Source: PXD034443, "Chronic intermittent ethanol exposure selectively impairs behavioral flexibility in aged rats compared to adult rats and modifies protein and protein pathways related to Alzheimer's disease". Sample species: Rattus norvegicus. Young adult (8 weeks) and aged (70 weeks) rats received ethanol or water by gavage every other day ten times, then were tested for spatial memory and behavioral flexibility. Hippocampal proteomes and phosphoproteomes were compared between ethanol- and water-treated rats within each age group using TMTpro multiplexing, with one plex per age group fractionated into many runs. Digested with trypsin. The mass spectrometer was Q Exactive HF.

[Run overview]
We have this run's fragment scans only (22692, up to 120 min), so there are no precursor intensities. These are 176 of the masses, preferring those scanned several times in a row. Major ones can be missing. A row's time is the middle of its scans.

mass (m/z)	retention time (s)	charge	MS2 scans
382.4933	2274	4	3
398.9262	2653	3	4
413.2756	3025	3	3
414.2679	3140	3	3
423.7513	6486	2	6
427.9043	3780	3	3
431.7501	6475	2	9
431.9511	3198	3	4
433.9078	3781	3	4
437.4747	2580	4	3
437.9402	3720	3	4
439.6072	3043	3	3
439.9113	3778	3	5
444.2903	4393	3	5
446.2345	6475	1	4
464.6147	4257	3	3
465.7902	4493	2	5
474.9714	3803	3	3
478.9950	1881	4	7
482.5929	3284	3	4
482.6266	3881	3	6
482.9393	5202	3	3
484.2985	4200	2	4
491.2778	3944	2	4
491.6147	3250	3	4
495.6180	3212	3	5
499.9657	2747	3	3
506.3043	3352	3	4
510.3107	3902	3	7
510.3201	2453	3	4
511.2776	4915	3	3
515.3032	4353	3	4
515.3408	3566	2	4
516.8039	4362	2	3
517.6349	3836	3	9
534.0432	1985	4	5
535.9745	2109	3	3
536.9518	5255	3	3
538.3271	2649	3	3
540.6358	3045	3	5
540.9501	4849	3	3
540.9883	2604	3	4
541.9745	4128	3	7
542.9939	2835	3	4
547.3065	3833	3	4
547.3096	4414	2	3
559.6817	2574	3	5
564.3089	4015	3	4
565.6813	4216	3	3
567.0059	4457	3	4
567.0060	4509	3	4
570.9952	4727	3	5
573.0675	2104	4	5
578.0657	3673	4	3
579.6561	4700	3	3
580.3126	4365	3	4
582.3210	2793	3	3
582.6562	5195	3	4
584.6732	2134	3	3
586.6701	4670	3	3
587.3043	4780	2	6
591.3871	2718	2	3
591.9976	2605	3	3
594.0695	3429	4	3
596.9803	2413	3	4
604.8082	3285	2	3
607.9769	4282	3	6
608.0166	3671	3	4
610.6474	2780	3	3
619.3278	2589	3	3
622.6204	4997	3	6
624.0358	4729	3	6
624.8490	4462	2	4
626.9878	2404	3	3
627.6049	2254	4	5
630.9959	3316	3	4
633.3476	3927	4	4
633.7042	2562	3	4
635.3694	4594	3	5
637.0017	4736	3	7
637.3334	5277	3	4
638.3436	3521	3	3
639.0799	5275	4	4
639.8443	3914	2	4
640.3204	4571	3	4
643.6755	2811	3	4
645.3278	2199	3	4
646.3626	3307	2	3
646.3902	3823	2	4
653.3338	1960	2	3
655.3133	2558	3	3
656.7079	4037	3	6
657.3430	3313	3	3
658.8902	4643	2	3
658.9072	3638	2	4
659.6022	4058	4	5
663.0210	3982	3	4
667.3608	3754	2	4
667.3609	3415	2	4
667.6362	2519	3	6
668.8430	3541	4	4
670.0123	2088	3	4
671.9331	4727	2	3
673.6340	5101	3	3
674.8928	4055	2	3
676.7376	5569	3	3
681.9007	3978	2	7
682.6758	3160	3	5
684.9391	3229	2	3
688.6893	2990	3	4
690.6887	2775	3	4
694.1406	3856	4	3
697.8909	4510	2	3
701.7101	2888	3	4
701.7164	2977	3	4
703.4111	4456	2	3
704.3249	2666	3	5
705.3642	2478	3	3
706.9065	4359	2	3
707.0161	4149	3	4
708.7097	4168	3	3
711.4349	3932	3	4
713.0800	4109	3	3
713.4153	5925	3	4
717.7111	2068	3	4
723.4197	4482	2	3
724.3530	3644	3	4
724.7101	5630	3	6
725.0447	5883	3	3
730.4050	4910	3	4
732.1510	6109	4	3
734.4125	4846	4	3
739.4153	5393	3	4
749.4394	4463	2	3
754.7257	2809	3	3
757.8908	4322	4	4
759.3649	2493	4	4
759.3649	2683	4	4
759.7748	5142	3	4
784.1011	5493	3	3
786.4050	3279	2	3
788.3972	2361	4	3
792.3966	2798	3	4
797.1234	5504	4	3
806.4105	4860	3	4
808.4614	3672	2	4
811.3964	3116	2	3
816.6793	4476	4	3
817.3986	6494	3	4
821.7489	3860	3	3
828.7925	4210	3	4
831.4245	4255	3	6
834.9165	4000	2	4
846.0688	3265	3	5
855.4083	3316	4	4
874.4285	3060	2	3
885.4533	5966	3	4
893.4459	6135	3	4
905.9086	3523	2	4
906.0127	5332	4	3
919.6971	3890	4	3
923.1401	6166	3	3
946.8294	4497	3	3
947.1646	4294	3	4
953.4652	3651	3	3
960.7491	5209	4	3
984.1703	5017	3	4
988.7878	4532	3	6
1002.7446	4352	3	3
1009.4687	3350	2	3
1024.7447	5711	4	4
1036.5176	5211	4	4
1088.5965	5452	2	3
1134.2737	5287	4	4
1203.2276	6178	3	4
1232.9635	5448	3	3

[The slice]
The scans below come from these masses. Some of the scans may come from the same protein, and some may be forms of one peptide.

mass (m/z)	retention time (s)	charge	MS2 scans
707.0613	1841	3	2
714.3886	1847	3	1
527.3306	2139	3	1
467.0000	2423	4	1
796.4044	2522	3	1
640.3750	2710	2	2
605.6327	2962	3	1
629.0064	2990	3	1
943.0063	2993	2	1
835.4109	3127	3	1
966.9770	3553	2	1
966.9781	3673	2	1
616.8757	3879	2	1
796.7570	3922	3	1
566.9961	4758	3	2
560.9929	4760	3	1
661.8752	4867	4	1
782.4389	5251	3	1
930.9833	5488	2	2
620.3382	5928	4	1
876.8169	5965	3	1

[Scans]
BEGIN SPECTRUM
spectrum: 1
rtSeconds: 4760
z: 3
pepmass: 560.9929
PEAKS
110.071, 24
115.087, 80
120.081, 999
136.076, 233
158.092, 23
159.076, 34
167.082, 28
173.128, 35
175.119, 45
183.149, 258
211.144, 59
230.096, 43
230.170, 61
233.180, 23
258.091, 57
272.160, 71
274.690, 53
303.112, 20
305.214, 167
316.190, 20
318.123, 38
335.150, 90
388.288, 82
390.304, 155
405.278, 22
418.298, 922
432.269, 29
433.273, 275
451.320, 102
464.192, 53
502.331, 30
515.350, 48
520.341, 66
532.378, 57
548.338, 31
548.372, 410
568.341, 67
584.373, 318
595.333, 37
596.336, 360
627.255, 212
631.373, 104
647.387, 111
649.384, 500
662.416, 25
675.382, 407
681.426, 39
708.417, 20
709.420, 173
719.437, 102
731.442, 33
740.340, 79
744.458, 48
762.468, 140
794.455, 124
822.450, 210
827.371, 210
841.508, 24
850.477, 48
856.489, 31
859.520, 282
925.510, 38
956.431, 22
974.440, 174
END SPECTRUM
Peptide call: [+304.2071]-IPC[+57.0215]FPIES[-18.0106]K[+304.2071] - 90%
Protein: Microtubule-associated protein 2 (Map2, P15146)
Fragment assignments:
F immonium 120.081
b1 418.298
y3 649.384
b3 675.382
y5 859.520
int PI-CO 183.149
b4 822.450
intact tag 305.214
a1 390.304
y4 762.468
a4 794.455
a3 647.387
y3-H2O 631.373
y1 451.320
y2 520.341
int PI 211.144
int PC[+57.0215] 258.091
y4-H2O 744.458
b2 515.350
int PC[+57.0215]-CO 230.096
y2-H2O 502.331
y5-H2O 841.508
y3-H2O²⁺ 316.190

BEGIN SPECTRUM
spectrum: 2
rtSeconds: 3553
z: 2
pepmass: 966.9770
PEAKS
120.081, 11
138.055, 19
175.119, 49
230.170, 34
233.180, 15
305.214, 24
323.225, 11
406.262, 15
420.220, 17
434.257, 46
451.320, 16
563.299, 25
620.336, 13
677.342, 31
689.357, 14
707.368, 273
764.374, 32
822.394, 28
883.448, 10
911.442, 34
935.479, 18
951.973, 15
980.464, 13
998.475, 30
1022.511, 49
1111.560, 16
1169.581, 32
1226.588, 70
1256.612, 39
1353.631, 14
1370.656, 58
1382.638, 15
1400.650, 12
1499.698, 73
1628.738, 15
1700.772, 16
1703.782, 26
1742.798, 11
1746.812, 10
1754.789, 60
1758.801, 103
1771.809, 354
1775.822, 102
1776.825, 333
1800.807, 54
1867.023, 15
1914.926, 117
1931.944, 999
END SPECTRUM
Peptide call: [+304.2071]-EENSFSLN[+0.9840]SSISSAR - 99%
Protein: Microtubule-associated protein 2 (Map2, P15146)
Fragment assignments:
y7 707.368
y14 1499.698
b8 1226.588
y13 1370.656
y1 175.119
y10 1022.511
b1 434.257
y12 1256.612
b5 911.442
y11 1169.581
b4 764.374
b3 677.342
b6 998.475
y8 822.394
b2 563.299
intact tag 305.214
y9 935.479
y4 420.220
b7 1111.560
b10-H2O 1382.638
a1 406.262
y13-NH3 1353.631
y7-H2O 689.357
y6 620.336
b6-H2O 980.464
b10 1400.650
F immonium 120.081
a5 883.448

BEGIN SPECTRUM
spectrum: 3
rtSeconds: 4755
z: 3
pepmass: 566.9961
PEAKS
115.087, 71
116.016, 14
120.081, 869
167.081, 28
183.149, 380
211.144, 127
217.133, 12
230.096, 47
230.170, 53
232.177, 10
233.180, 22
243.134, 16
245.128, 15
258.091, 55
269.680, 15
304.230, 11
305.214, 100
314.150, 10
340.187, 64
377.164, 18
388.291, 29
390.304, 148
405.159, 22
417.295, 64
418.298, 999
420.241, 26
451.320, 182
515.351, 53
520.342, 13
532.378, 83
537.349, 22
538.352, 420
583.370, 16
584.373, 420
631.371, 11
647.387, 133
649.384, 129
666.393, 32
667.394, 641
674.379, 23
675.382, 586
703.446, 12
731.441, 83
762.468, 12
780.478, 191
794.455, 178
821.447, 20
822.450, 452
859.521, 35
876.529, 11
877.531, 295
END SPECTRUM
Against scan 1, the neutral mass is about 18.01 Da heavier. Shared peaks include that scan's b1, b2, b3, b4 and y1. Shifted by that mass: that scan's y2 to 538.352, y3 to 667.394, y4 to 780.478, y5 to 877.531.
Peptide call: [+304.2071]-IPC[+57.0215]FPIESK[+304.2071] - 99%
Protein: Microtubule-associated protein 2 (Map2, P15146)
Fragment assignments:
b1 418.298
F immonium 120.081
y3 667.394
b3 675.382
b4 822.450
y2 538.352
int PI-CO 183.149
y5 877.531
y4 780.478
y1 451.320
a4 794.455
a1 390.304
a3 647.387
y3-H2O 649.384
int PI 211.144
intact tag 305.214
int PIE 340.187
int PC[+57.0215] 258.091
b2 515.351
int PC[+57.0215]-CO 230.096
y5-H2O 859.521
int PC[+57.0215]F 405.159
int IE 243.134
y2²⁺ 269.680
int FP 245.128
y2-H2O 520.342
y4-H2O 762.468
int FP-CO 217.133

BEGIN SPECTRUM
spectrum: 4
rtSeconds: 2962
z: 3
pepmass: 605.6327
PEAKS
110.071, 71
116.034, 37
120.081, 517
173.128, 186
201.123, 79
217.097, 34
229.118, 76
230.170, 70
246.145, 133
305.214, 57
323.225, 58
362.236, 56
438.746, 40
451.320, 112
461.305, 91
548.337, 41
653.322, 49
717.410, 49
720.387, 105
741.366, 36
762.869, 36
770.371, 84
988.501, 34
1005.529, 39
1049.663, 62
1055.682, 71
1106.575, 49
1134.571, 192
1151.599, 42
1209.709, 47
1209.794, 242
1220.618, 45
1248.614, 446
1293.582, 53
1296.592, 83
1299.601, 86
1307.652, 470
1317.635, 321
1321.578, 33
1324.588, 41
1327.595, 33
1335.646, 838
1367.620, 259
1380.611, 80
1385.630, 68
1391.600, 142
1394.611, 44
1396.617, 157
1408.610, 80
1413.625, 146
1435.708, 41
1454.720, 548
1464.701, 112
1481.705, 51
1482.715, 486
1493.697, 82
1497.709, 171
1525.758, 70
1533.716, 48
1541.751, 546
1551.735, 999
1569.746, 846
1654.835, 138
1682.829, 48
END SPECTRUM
Peptide call: [+304.2071]-GVSGDREENSFSLN - 99%
Protein: Microtubule-associated protein 2 (Map2, P15146)
Fragment assignments:
b12-H2O 1551.735
b12 1569.746
b10 1335.646
a11 1454.720
a12 1541.751
F immonium 120.081
b11 1482.715
a10 1307.652
b9 1248.614
b10-H2O 1317.635
b8 1134.571
int SL-CO 173.128
a13 1654.835
y2 246.145
b11-H2O 1464.701
b5 720.387
b2 461.305
int SL 201.123
y2-NH3 229.118
intact tag 305.214
b1 362.236
a8 1106.575
b13 1682.829
a9 1220.618
b3 548.337
b6²⁺ 438.746
b7 1005.529
y1-NH3 116.034
b7-NH3 988.501

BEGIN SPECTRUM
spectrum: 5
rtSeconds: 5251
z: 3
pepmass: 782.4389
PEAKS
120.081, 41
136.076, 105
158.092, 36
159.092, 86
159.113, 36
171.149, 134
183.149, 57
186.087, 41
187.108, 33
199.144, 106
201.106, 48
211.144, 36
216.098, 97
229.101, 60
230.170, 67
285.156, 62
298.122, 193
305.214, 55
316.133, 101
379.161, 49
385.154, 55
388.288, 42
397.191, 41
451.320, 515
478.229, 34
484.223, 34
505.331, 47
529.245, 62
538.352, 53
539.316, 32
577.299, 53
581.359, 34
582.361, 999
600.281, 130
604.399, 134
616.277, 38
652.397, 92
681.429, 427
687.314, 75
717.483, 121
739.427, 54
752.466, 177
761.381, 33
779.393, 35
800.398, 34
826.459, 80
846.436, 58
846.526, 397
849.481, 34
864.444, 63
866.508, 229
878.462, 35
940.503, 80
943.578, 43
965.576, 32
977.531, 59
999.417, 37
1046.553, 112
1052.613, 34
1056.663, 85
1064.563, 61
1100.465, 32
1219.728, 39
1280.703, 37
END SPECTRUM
Peptide call: [+304.2071]-SIVLEPIYWNSSNSK[+304.2071] - 99%
Protein: Ephrin-B2 (Efnb2, A6IWT6)
Fragment assignments:
y1 451.320
b5 846.526
b3 604.399
b4 717.483
Y immonium 136.076
y3 652.397
W immonium 159.092
b7 1056.663
y5 826.459
y6 940.503
y14²⁺ 977.531
intact tag 305.214
y4 739.427
y2 538.352
b2 505.331
b6 943.578
b8 1219.728

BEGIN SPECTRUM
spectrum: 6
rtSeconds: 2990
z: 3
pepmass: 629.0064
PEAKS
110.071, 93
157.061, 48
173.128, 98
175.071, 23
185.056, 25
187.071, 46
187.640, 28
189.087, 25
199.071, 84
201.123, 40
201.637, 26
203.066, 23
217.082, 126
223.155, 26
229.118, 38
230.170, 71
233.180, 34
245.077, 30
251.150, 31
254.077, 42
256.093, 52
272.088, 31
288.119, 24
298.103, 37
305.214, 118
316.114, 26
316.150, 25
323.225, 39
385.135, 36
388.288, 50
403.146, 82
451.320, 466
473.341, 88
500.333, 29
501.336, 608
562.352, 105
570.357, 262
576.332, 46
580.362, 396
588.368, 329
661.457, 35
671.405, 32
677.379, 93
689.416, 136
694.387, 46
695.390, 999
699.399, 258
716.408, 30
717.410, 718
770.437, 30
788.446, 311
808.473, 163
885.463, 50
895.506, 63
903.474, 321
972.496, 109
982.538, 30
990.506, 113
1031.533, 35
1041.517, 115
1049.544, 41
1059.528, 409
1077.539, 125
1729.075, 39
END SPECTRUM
Peptide call: [+304.2071]-PVSEADSSIDEK[+304.2071] - 99%
Protein: Microtubule-associated protein 2 (Map2, P15146)
Fragment assignments:
y3 695.390
b4 717.410
b2 501.336
y1 451.320
b8-H2O 1059.528
y2 580.362
b3 588.368
b6 903.474
b5 788.446
b3-H2O 570.357
b4-H2O 699.399
y4 808.473
a4 689.416
int SE 217.082
b8 1077.539
intact tag 305.214
b7 990.506
b7-H2O 972.496
y2-H2O 562.352
int SI-CO 173.128
y3-H2O 677.379
a2 473.341
int SE-H2O 199.071
int SEAD 403.146
y5 895.506
b6-H2O 885.463
int SS-H2O 157.061
int AD 187.071
a8 1049.544
int SI 201.123
int ID 229.118
int EAD-H2O 298.103
y6 982.538
b5-H2O 770.437
int DE 245.077
int EAD 316.114
int VSE 316.150
int DS-H2O 185.056
int SE-CO 189.087
int SEA 288.119
int SS 175.071
int DS 203.066

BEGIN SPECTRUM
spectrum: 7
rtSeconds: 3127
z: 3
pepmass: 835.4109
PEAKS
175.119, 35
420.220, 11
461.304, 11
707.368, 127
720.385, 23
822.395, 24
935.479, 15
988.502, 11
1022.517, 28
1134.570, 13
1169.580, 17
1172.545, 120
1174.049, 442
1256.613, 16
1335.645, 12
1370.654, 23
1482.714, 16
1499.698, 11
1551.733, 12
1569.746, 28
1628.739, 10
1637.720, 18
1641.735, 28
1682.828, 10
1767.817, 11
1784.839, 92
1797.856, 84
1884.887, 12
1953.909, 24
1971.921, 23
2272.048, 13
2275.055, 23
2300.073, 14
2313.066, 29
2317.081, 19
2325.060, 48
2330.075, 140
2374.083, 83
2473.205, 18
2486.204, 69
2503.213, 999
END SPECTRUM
Compared with scan 2, the neutral mass is about 571.27 Da heavier. Shared peaks include that scan's y7, y8, y9, y10, y11, y12, y13 and y14. Shifted by that mass: scan 2's b2 to 1134.570 (b8 here), b4 to 1335.645 (b10 here), b5 to 1482.714 (b11 here), b6 to 1569.746 (b12 here), b7 to 1682.828 (b13 here).
Peptide call: [+304.2071]-GVSGDREENSFSLN[+0.9840]SSISSAR - 99%
Protein: Microtubule-associated protein 2 (Map2, P15146)
Fragment assignments:
y7 707.368
y16 1784.839
b14 1797.856
y1 175.119
b20-NH3 2313.066
y10 1022.517
b12 1569.746
y8 822.395
b16-H2O 1953.909
b16 1971.921
y13 1370.654
b5 720.385
y11 1169.580
b11 1482.714
y12 1256.613
y9 935.479
b8 1134.570
b10 1335.645
b15 1884.887
b12-H2O 1551.733
b7-NH3 988.502
b2 461.304
y14 1499.698
y16-NH3 1767.817
y4 420.220
y15 1628.739
b13 1682.828

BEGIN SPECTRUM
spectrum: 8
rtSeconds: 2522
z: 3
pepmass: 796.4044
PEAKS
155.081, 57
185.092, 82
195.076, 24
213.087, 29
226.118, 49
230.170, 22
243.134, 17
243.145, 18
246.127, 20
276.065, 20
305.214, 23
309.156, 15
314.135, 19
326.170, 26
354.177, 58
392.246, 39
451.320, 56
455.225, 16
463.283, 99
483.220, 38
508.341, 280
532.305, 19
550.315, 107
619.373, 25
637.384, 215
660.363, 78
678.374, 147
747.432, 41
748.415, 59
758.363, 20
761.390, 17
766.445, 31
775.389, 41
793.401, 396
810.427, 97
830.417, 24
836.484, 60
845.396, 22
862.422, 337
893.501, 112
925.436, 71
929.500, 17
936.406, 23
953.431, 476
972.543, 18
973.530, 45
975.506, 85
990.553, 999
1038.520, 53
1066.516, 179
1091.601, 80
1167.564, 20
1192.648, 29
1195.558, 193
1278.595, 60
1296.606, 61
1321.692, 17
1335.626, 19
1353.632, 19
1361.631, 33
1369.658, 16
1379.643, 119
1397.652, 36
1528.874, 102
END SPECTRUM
Peptide call: [+304.2071]-SASQDC[+57.0215]IETTPGAQEGK[+304.2071] - 99%
Protein: Amyloid-beta A4 precursor protein-binding family A member 2 (Apba2, O35431)
Fragment assignments:
y7 990.553
b6 953.431
b5 793.401
y2 508.341
y3 637.384
b8 1195.558
b7 1066.516
b4 678.374
b10-H2O 1379.643
y6 893.501
b3 550.315
b2 463.283
y8 1091.601
b4-H2O 660.363
a6 925.436
b9 1296.606
b9-H2O 1278.595
y5 836.484
y4-NH3 748.415
int PGAQ 354.177
int PG 155.081
y1 451.320
a7 1038.520
int PGA 226.118
y7-NH3 973.530
b5-H2O 775.389
y4-H2O 747.432
b1 392.246
int PGAQE 483.220
b10 1397.652
y9 1192.648
y3-H2O 619.373
b6-NH3 936.406
intact tag 305.214
int DC[+57.0215] 276.065
a8 1167.564
b3-H2O 532.305
y7-H2O 972.543
int IE 243.134
y10 1321.692
a10 1369.658

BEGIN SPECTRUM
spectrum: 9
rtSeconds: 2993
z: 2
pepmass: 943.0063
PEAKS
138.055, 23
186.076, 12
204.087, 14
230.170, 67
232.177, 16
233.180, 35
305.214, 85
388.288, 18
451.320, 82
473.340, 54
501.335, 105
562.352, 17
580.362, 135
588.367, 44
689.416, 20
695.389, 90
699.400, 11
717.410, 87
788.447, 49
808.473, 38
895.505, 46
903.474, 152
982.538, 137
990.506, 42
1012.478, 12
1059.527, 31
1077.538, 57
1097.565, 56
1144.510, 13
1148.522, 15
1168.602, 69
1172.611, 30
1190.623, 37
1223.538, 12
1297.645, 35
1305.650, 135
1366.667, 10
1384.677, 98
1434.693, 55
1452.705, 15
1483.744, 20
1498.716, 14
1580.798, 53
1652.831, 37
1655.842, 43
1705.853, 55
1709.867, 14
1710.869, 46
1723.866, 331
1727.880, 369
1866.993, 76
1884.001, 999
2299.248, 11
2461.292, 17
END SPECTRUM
Same neutral mass as scan 6, in a different charge state and at about the same time. Shared peaks include that scan's b7, b8, y1, y2, y3, y4, y5 and y6.
Peptide call: [+304.2071]-PVSEADSSIDEK[+304.2071] - 99%
Protein: Microtubule-associated protein 2 (Map2, P15146)
Fragment assignments:
b6 903.474
y6 982.538
y2 580.362
b10 1305.650
b2 501.335
y10 1384.677
y3 695.389
b4 717.410
intact tag 305.214
y1 451.320
y8 1168.602
b8 1077.538
y7 1097.565
b11 1434.693
a2 473.340
b5 788.447
y5 895.505
b3 588.367
b7 990.506
y4 808.473
b9 1190.623
y9 1297.645
b8-H2O 1059.527
b9-H2O 1172.611
y11 1483.744
a4 689.416
y2-H2O 562.352
b4-H2O 699.400
y10-H2O 1366.667

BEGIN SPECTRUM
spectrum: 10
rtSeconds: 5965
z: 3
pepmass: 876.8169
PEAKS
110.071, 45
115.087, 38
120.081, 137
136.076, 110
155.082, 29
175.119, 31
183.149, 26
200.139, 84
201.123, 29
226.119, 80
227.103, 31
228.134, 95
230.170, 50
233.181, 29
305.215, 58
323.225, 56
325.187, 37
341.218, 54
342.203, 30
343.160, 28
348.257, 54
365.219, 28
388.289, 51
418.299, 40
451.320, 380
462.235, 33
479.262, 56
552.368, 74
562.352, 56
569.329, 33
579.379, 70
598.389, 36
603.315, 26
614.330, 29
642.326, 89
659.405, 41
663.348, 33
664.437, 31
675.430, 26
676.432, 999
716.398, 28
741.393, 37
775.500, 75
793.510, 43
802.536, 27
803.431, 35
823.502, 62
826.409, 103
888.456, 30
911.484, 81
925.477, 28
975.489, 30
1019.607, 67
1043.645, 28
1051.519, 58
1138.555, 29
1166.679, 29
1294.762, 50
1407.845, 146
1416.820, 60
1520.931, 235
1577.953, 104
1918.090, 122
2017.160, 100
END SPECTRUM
Peptide call: NLLDLFSPQPSPGPLNYVPQK[+304.2071] - 99%
Protein: Nondiscriminating glutamyl-tRNA synthetase EARS2, mitochondrial (Ears2, M0RAI4)
Fragment assignments:
y3 676.432
y1 451.320
F immonium 120.081
Y immonium 136.076
b2 228.134
int PGPLNY 642.326
a2 200.139
int PQ 226.119
y4 775.500
y2 579.379
y10 1416.820
intact tag 305.215
int PGPLN 479.262
y2-NH3 562.352
b3 341.218
y3-NH3 659.405
int PLN 325.187
b7 803.431
b5 569.329
int LLD 342.203
int PG 155.082
b6 716.398
int PGPL 365.219

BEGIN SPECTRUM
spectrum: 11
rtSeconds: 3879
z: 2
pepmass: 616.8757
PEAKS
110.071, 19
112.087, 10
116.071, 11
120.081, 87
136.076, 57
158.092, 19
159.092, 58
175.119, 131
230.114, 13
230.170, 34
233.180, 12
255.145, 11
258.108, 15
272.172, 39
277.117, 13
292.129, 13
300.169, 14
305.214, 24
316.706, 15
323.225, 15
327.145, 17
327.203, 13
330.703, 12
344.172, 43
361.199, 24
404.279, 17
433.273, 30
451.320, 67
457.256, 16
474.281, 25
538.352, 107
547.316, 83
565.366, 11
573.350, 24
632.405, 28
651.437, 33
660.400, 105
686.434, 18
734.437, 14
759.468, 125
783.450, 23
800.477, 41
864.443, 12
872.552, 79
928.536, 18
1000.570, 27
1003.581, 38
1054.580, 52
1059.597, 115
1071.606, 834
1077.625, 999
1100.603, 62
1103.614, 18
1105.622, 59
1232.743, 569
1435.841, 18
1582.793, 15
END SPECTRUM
Peptide call: [+304.2071]-QNIVLWR - 99%
Protein: Vacuole membrane protein 1 (Vmp1, Q91ZQ0)
Fragment assignments:
precursor 1232.743
y1 175.119
b4 759.468
b3 660.400
b2 547.316
b5 872.552
W immonium 159.092
y2-NH3 344.172
y6 800.477
b1 433.273
a3 632.405
y3 474.281
y2 361.199
intact tag 305.214
y4 573.350
y6-NH3 783.450
y1-NH3 158.092
y5 686.434
y3-NH3 457.256
R-NH3 immonium 112.087

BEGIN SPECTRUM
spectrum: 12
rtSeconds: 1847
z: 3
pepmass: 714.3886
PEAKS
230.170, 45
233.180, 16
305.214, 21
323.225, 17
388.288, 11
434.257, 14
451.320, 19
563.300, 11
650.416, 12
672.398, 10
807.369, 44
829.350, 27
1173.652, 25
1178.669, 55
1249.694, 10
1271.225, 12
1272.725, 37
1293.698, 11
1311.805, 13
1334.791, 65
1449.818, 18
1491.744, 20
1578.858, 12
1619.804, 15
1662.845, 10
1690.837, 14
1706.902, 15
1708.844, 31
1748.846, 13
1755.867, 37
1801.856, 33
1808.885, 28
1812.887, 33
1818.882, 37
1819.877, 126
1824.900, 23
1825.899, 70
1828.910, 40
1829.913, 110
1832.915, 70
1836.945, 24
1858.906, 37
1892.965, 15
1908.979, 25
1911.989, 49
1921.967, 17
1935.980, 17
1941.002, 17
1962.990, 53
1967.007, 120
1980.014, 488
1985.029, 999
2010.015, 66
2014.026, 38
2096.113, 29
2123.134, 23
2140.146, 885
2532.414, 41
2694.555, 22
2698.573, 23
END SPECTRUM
Peptide call: [+304.2071]-EEEDK[+304.2071]TEQAK[+304.2071] + a sodium ion in place of a proton (+21.982 Da) (site open) - 40%; or something unlisted - 60%
Protein: Microtubule-associated protein 2 (Map2, P15146), if the peptide is right
Fragment assignments:
y6 1334.791
b4 807.369
intact tag 305.214
b7 1491.744
y1 451.320
y7 1449.818
b8 1619.804
b9 1690.837
b1 434.257
y8 1578.858
y3 650.416
b2 563.300
a9 1662.845

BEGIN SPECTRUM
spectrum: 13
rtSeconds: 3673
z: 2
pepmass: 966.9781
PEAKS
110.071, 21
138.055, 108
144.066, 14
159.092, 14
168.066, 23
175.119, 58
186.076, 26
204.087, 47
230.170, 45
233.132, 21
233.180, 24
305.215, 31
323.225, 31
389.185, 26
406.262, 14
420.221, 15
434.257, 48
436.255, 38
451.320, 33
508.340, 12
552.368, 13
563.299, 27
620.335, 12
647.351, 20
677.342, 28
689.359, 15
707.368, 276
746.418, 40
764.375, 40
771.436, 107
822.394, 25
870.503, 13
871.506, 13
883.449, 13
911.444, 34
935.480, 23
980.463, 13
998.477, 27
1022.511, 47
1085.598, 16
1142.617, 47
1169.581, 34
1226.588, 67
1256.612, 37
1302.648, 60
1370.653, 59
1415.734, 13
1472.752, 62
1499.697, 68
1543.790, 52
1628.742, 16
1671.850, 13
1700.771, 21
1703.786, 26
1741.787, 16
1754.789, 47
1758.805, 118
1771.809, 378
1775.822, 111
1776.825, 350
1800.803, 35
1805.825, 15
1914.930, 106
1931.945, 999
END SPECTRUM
The same precursor as scan 2, but 2 min later. Recurring here: scan 2's y7, y8, y9, y10, y11, y12, y13 and y14.
Peptide call: [+304.2071]-EENSFSLN[+0.9840]SSISSAR - 99%
Protein: Microtubule-associated protein 2 (Map2, P15146)
Fragment assignments:
y7 707.368
y14 1499.697
b8 1226.588
y13 1370.653
y1 175.119
b1 434.257
y10 1022.511
b4 764.375
y12 1256.612
b5 911.444
y11 1169.581
intact tag 305.215
b3 677.342
b6 998.477
b2 563.299
y8 822.394
y9 935.480
y4 420.221
y7-H2O 689.359
a1 406.262
a5 883.449
b6-H2O 980.463
y6 620.335

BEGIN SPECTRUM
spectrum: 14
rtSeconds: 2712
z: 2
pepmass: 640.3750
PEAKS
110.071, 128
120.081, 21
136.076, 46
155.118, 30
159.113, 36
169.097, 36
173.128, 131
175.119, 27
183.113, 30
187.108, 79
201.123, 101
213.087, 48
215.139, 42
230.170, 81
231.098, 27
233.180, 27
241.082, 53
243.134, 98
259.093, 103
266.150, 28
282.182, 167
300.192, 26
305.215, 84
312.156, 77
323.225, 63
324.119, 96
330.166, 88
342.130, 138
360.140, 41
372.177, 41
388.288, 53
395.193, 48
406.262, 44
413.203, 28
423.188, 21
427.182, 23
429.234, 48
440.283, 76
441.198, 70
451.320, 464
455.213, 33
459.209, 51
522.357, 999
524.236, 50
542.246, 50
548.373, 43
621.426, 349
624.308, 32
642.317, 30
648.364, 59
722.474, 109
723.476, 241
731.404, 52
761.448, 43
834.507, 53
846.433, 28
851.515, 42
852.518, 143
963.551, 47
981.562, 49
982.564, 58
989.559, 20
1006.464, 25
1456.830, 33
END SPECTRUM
Peptide call: VSIEETVAK[+304.2071] - 99%
Protein: Microtubule-associated protein 2 (Map2, P15146)
Fragment assignments:
y2 522.357
y1 451.320
y3 621.426
b3-H2O 282.182
int EET-H2O 342.130
int SI-CO 173.128
y4 722.474
int EE 259.093
int SI 201.123
int IE 243.134
int SIE 330.166
intact tag 305.215
b2 187.108
int SIE-H2O 312.156
int EE-H2O 241.082
int SIEE 459.209
int ET-H2O 213.087
b4 429.234
y5 851.515
int IE-CO 215.139
int IEE 372.177
int EET 360.140
b2-H2O 169.097
a2 159.113
int SI-H2O 183.113
int ET 231.098
b3 300.192

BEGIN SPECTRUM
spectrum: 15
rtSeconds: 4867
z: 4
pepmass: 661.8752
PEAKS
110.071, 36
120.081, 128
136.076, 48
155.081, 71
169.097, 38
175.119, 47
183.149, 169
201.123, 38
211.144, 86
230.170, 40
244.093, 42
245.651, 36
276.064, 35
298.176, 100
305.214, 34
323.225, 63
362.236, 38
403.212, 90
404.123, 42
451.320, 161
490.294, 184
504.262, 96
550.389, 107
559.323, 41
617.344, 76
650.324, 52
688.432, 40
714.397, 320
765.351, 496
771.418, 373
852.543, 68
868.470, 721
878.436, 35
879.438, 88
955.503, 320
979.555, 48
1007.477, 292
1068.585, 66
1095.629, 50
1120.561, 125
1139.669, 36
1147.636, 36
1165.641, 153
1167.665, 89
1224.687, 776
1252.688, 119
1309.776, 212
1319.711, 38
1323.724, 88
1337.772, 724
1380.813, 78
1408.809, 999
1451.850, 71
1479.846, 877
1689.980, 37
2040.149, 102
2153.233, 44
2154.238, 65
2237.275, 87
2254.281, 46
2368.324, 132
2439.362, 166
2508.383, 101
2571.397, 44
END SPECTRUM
Peptide call: [+304.2071]-K[+304.2071]DEWGLAAPISPGPLTPMR - 99%
Protein: Microtubule-associated protein 2 (Map2, P15146)
Fragment assignments:
b7 1408.809
b8 1479.846
b5 1224.687
b6 1337.772
y8 868.470
y7 771.418
y6 714.397
y9 955.503
a6 1309.776
int PI-CO 183.149
y11 1165.641
int PIS 298.176
y4 504.262
y3 403.212
b4 1167.665
int PI 211.144
a7 1380.813
y5 617.344
a8 1451.850
int PG 155.081
b2 852.543
y10 1068.585
y1 175.119
int AP 169.097
int IS 201.123
b10 1689.980
y11-H2O 1147.636
a4 1139.669
intact tag 305.214

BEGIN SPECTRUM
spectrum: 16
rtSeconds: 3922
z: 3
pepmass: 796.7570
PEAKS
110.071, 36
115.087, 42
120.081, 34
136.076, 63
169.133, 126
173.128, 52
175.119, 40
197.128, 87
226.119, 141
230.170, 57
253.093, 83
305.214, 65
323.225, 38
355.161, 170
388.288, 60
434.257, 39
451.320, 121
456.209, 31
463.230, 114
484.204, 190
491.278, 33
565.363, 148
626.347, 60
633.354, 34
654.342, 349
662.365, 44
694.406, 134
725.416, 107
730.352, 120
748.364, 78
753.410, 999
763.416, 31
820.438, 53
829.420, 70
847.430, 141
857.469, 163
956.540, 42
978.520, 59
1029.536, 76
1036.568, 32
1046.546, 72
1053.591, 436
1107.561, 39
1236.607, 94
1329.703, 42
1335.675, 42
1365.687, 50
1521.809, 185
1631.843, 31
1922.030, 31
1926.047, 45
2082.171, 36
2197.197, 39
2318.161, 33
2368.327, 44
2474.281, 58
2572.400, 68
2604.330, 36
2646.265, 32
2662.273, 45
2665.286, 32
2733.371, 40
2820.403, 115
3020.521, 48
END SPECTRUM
Peptide call: [+304.2071]-EGYVPQEEVPVYENK[+304.2071] - 99%
Protein: PYM homolog 1, exon junction complex associated factor (Pym1, A0ABK0LHF8)
Fragment assignments:
b4 753.410
y6 1053.591
b3 654.342
int PQEE 484.204
int PQE 355.161
y4 857.469
y2 565.363
int PQ 226.119
y3 694.406
int VP-CO 169.133
y1 451.320
a4 725.416
b8 1236.607
int VP 197.128
intact tag 305.214
Y immonium 136.076
a3 626.347
b6 978.520
b9 1335.675
y5 956.540
b7 1107.561
b1 434.257
b2 491.278
y6-NH3 1036.568

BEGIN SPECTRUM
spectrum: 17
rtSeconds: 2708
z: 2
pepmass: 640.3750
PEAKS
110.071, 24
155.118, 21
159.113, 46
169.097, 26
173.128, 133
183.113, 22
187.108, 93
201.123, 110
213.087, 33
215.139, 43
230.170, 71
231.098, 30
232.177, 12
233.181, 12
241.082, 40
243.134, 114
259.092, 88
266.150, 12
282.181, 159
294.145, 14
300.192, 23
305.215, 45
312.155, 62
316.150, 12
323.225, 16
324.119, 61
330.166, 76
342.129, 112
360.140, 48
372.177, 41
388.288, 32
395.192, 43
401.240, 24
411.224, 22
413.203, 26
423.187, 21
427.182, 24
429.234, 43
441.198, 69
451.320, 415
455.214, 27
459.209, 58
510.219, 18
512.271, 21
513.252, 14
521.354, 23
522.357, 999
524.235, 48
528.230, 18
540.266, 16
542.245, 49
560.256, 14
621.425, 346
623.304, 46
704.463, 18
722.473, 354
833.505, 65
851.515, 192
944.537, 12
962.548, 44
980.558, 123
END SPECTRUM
Same precursor as scan 14 and at about the same time. Recurring here: scan 14's b2, b3, b4, y1, y2, y3, y4 and y5.
Peptide call: VSIEETVAK[+304.2071] - 99%
Protein: Microtubule-associated protein 2 (Map2, P15146)
Fragment assignments:
y2 522.357
y1 451.320
y4 722.473
y3 621.425
y5 851.515
b3-H2O 282.181
int SI-CO 173.128
y6 980.558
int IE 243.134
int EET-H2O 342.129
int SI 201.123
b2 187.108
int EE 259.092
int SIE 330.166
y5-H2O 833.505
int SIE-H2O 312.155
int SIEE 459.209
int EET 360.140
a2 159.113
intact tag 305.215
y6-H2O 962.548
int IE-CO 215.139
b4 429.234
int IEE 372.177
int EE-H2O 241.082
int ET-H2O 213.087
int ET 231.098
b2-H2O 169.097
a4 401.240
b3 300.192
b4-H2O 411.224
int SI-H2O 183.113
y4-H2O 704.463
b5-H2O 540.266

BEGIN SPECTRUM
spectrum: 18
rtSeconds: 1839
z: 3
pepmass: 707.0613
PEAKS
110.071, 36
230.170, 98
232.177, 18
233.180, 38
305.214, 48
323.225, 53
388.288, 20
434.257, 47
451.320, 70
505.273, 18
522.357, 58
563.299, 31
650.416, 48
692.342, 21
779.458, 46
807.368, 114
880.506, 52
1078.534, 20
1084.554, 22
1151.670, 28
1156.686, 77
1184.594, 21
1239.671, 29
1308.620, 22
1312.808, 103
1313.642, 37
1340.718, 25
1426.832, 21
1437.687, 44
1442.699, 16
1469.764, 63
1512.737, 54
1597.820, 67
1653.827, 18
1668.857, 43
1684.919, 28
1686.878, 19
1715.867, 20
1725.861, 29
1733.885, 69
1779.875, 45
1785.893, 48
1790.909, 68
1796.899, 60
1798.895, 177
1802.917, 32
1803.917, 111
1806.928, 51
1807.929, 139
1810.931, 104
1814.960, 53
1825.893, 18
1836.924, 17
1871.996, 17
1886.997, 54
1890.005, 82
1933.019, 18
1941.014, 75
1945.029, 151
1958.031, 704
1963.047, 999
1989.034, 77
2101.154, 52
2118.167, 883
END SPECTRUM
Peptide call: [+304.2071]-EEEDK[+304.2071]TEQAK[+304.2071] - 90%
Protein: Microtubule-associated protein 2 (Map2, P15146)
Fragment assignments:
b4 807.368
y6 1312.808
y1 451.320
b8 1597.820
b7 1469.764
y2 522.357
y5 880.506
intact tag 305.214
y3 650.416
b1 434.257
y4 779.458
b9 1668.857
b2 563.299
b5 1239.671
b6 1340.718
b3 692.342

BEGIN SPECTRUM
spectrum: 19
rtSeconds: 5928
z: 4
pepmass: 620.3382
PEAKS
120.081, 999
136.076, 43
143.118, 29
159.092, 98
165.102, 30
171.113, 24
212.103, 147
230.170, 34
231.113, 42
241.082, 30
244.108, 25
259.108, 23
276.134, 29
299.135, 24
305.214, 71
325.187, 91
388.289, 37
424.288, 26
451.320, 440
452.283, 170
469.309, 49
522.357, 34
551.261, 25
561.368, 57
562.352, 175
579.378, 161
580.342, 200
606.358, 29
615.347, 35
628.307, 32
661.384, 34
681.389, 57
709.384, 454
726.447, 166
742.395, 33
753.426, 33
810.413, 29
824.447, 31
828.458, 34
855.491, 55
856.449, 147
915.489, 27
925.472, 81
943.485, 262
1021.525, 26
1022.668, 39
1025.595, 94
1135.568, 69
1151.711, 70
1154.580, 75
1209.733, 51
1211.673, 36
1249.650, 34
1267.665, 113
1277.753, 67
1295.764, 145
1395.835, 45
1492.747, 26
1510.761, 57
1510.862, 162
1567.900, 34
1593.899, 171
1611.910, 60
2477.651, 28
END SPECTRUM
Peptide call: [+304.2071]-FQEFSPNLWGLEFQK[+304.2071] - 99%
Protein: Ephrin-B2 (Efnb2, A6IWT6)
Fragment assignments:
F immonium 120.081
b3 709.384
y1 451.320
b5 943.485
b2 580.342
y2-NH3 562.352
b1 452.283
y3 726.447
y2 579.378
int PN 212.103
b4 856.449
b8 1267.665
W immonium 159.092
y6 1025.595
int PNL 325.187
b5-H2O 925.472
b7 1154.580
intact tag 305.214
y2-H2O 561.368
a3 681.389
b10 1510.761
y4 855.491
y7 1211.673
a4 828.458
b8-H2O 1249.650
int FQ 276.134
int GL-CO 143.118
a5 915.489
a1 424.288
b10-H2O 1492.747
int WG 244.108
int GL 171.113
int SPN 299.135

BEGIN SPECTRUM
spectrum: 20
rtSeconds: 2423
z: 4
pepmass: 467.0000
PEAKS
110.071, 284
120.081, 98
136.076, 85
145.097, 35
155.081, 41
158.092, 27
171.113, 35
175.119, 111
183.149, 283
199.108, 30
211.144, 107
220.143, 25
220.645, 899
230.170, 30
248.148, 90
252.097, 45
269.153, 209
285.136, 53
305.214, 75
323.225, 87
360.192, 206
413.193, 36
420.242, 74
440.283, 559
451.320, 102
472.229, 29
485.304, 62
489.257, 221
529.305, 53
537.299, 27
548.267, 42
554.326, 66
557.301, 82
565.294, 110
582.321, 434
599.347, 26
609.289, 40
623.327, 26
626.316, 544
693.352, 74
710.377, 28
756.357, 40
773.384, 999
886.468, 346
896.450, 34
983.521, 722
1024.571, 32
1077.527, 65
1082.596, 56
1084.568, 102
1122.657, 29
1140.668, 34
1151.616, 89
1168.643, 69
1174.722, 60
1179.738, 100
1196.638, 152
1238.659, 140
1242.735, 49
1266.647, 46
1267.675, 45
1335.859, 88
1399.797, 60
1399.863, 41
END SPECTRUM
Peptide call: [+304.2071]-YNQATPIFHQWR - 99%
Protein: Vasodilator-stimulated phosphoprotein (Vasp, F7EWC1)
Fragment assignments:
y5 773.384
y7 983.521
a1 440.283
y4 626.316
b2 582.321
y6 886.468
H immonium 110.071
int PI-CO 183.149
y3 489.257
y1 175.119
b2-NH3 565.294
int PI 211.144
y8 1084.568
F immonium 120.081
Y immonium 136.076
intact tag 305.214
b3-NH3 693.352
a2 554.326
int FH 285.136
y10-NH3 1266.647
y4-NH3 609.289
y5-NH3 756.357
int FHQ 413.193
int TP-CO 171.113
int TP 199.108
y3-NH3 472.229
b3 710.377
y1-NH3 158.092
int PIFHQ 623.327

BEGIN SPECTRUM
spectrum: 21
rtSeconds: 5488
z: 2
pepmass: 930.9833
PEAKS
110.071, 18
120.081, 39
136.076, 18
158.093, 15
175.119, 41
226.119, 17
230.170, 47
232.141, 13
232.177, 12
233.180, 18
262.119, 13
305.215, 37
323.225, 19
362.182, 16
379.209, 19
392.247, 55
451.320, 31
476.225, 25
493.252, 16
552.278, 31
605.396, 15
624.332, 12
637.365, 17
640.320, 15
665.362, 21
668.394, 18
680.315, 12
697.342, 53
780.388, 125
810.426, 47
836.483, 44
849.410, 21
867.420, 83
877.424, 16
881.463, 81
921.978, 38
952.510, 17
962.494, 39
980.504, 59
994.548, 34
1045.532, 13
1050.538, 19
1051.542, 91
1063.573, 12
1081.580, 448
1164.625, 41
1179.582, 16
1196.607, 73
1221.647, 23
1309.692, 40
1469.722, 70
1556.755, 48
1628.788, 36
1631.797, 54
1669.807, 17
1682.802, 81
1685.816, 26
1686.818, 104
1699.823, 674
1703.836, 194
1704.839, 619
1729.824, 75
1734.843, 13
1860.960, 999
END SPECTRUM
Peptide call: [+304.2071]-SC[+57.0215]LDSIALGFNFGR - 99%
Protein: Microtubule-associated protein 2 (Map2, P15146)
Fragment assignments:
precursor 1860.960
y10 1081.580
b4 780.388
b7 1051.542
b5 867.420
y8 881.463
y11 1196.607
y13 1469.722
b6 980.504
b1 392.247
y6 697.342
y7 810.426
b8 1164.625
y1 175.119
y12 1309.692
b6-H2O 962.494
F immonium 120.081
precursor-H2O²⁺ 921.978
intact tag 305.215
y9 994.548
b2 552.278
y4-NH3 476.225
b9 1221.647
b3 665.362
b5-H2O 849.410
y3 379.209
a6 952.510
a3 637.365
y3-NH3 362.182
y4 493.252
y11-NH3 1179.582
y1-NH3 158.093
y5 640.320
y2 232.141
y10-H2O 1063.573
y6-NH3 680.315

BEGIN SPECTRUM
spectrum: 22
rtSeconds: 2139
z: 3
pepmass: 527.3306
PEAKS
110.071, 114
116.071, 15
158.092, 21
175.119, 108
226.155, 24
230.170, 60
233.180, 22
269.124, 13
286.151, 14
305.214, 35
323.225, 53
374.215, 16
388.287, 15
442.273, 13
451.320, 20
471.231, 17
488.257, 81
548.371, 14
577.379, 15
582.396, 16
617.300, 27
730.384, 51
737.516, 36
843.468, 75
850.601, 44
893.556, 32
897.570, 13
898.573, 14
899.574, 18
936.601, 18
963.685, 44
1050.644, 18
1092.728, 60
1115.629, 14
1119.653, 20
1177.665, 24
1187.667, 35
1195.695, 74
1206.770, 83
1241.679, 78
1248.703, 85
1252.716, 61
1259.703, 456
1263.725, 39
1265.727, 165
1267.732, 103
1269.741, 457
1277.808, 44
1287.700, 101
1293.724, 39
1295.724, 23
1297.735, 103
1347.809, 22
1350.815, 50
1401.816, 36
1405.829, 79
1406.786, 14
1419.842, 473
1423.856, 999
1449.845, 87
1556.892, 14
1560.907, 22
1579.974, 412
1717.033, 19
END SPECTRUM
Peptide call: [+304.2071]-K[+304.2071]ILENAQR - 90%
Protein: Signal transducer and activator of transcription 1 (Stat1, A0A0G2JX93)
Fragment assignments:
precursor 1579.974
y1 175.119
b5 1206.770
y4 488.257
y7 843.468
b4 1092.728
y6 730.384
b3 963.685
b6 1277.808
b2 850.601
b1 737.516
intact tag 305.214
y5 617.300
y1-NH3 158.092
y4-NH3 471.231
y3 374.215
y2-NH3 286.151

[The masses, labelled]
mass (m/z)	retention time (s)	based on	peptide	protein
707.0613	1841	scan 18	[+304.2071]-EEEDK[+304.2071]TEQAK[+304.2071]	Map2
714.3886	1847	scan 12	[+304.2071]-EEEDK[+304.2071]TEQAK[+304.2071] and a sodium ion in place of a proton (+21.982 Da), position not fixed by the fragments (only a guess)	Map2, if the peptide is right
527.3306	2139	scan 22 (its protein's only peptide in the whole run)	[+304.2071]-K[+304.2071]ILENAQR	Stat1 (rests on one peptide)
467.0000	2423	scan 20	[+304.2071]-YNQATPIFHQWR	Vasp
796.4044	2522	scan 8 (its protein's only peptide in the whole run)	[+304.2071]-SASQDC[+57.0215]IETTPGAQEGK[+304.2071]	Apba2 (rests on one peptide)
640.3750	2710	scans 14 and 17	VSIEETVAK[+304.2071]	Map2
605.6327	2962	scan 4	[+304.2071]-GVSGDREENSFSLN	Map2
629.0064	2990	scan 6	[+304.2071]-PVSEADSSIDEK[+304.2071]	Map2
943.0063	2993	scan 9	[+304.2071]-PVSEADSSIDEK[+304.2071]	Map2
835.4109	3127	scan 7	[+304.2071]-GVSGDREENSFSLN[+0.9840]SSISSAR	Map2
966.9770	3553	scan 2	[+304.2071]-EENSFSLN[+0.9840]SSISSAR	Map2
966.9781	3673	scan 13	[+304.2071]-EENSFSLN[+0.9840]SSISSAR	Map2
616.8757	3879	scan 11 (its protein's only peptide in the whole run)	[+304.2071]-QNIVLWR	Vmp1 (rests on one peptide)
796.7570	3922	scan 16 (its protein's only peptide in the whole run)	[+304.2071]-EGYVPQEEVPVYENK[+304.2071]	Pym1 (rests on one peptide)
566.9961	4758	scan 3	[+304.2071]-IPC[+57.0215]FPIESK[+304.2071]	Map2
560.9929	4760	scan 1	[+304.2071]-IPC[+57.0215]FPIES[-18.0106]K[+304.2071]	Map2
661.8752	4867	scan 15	[+304.2071]-K[+304.2071]DEWGLAAPISPGPLTPMR	Map2
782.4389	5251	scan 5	[+304.2071]-SIVLEPIYWNSSNSK[+304.2071]	Efnb2
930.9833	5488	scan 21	[+304.2071]-SC[+57.0215]LDSIALGFNFGR	Map2
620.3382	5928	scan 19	[+304.2071]-FQEFSPNLWGLEFQK[+304.2071]	Efnb2
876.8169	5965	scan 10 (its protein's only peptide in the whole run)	NLLDLFSPQPSPGPLNYVPQK[+304.2071]	Ears2 (rests on one peptide)

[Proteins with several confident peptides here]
- Scans 1, 2, 3, 4, 6, 7, 9, 13, 14, 15, 17, 18 and 21: 9 peptides of Microtubule-associated protein 2 (Map2, P15146). These scans cover residues 275-293, 448-456, 710-723, 759-777, 1185-1196 and 1560-1580 of its 1861 residues. Scan 12 may belong here too.
- Scans 5 and 19: 2 peptides of Ephrin-B2 (Efnb2, A6IWT6). These scans cover residues 30-44 and 117-131 of its 336 residues.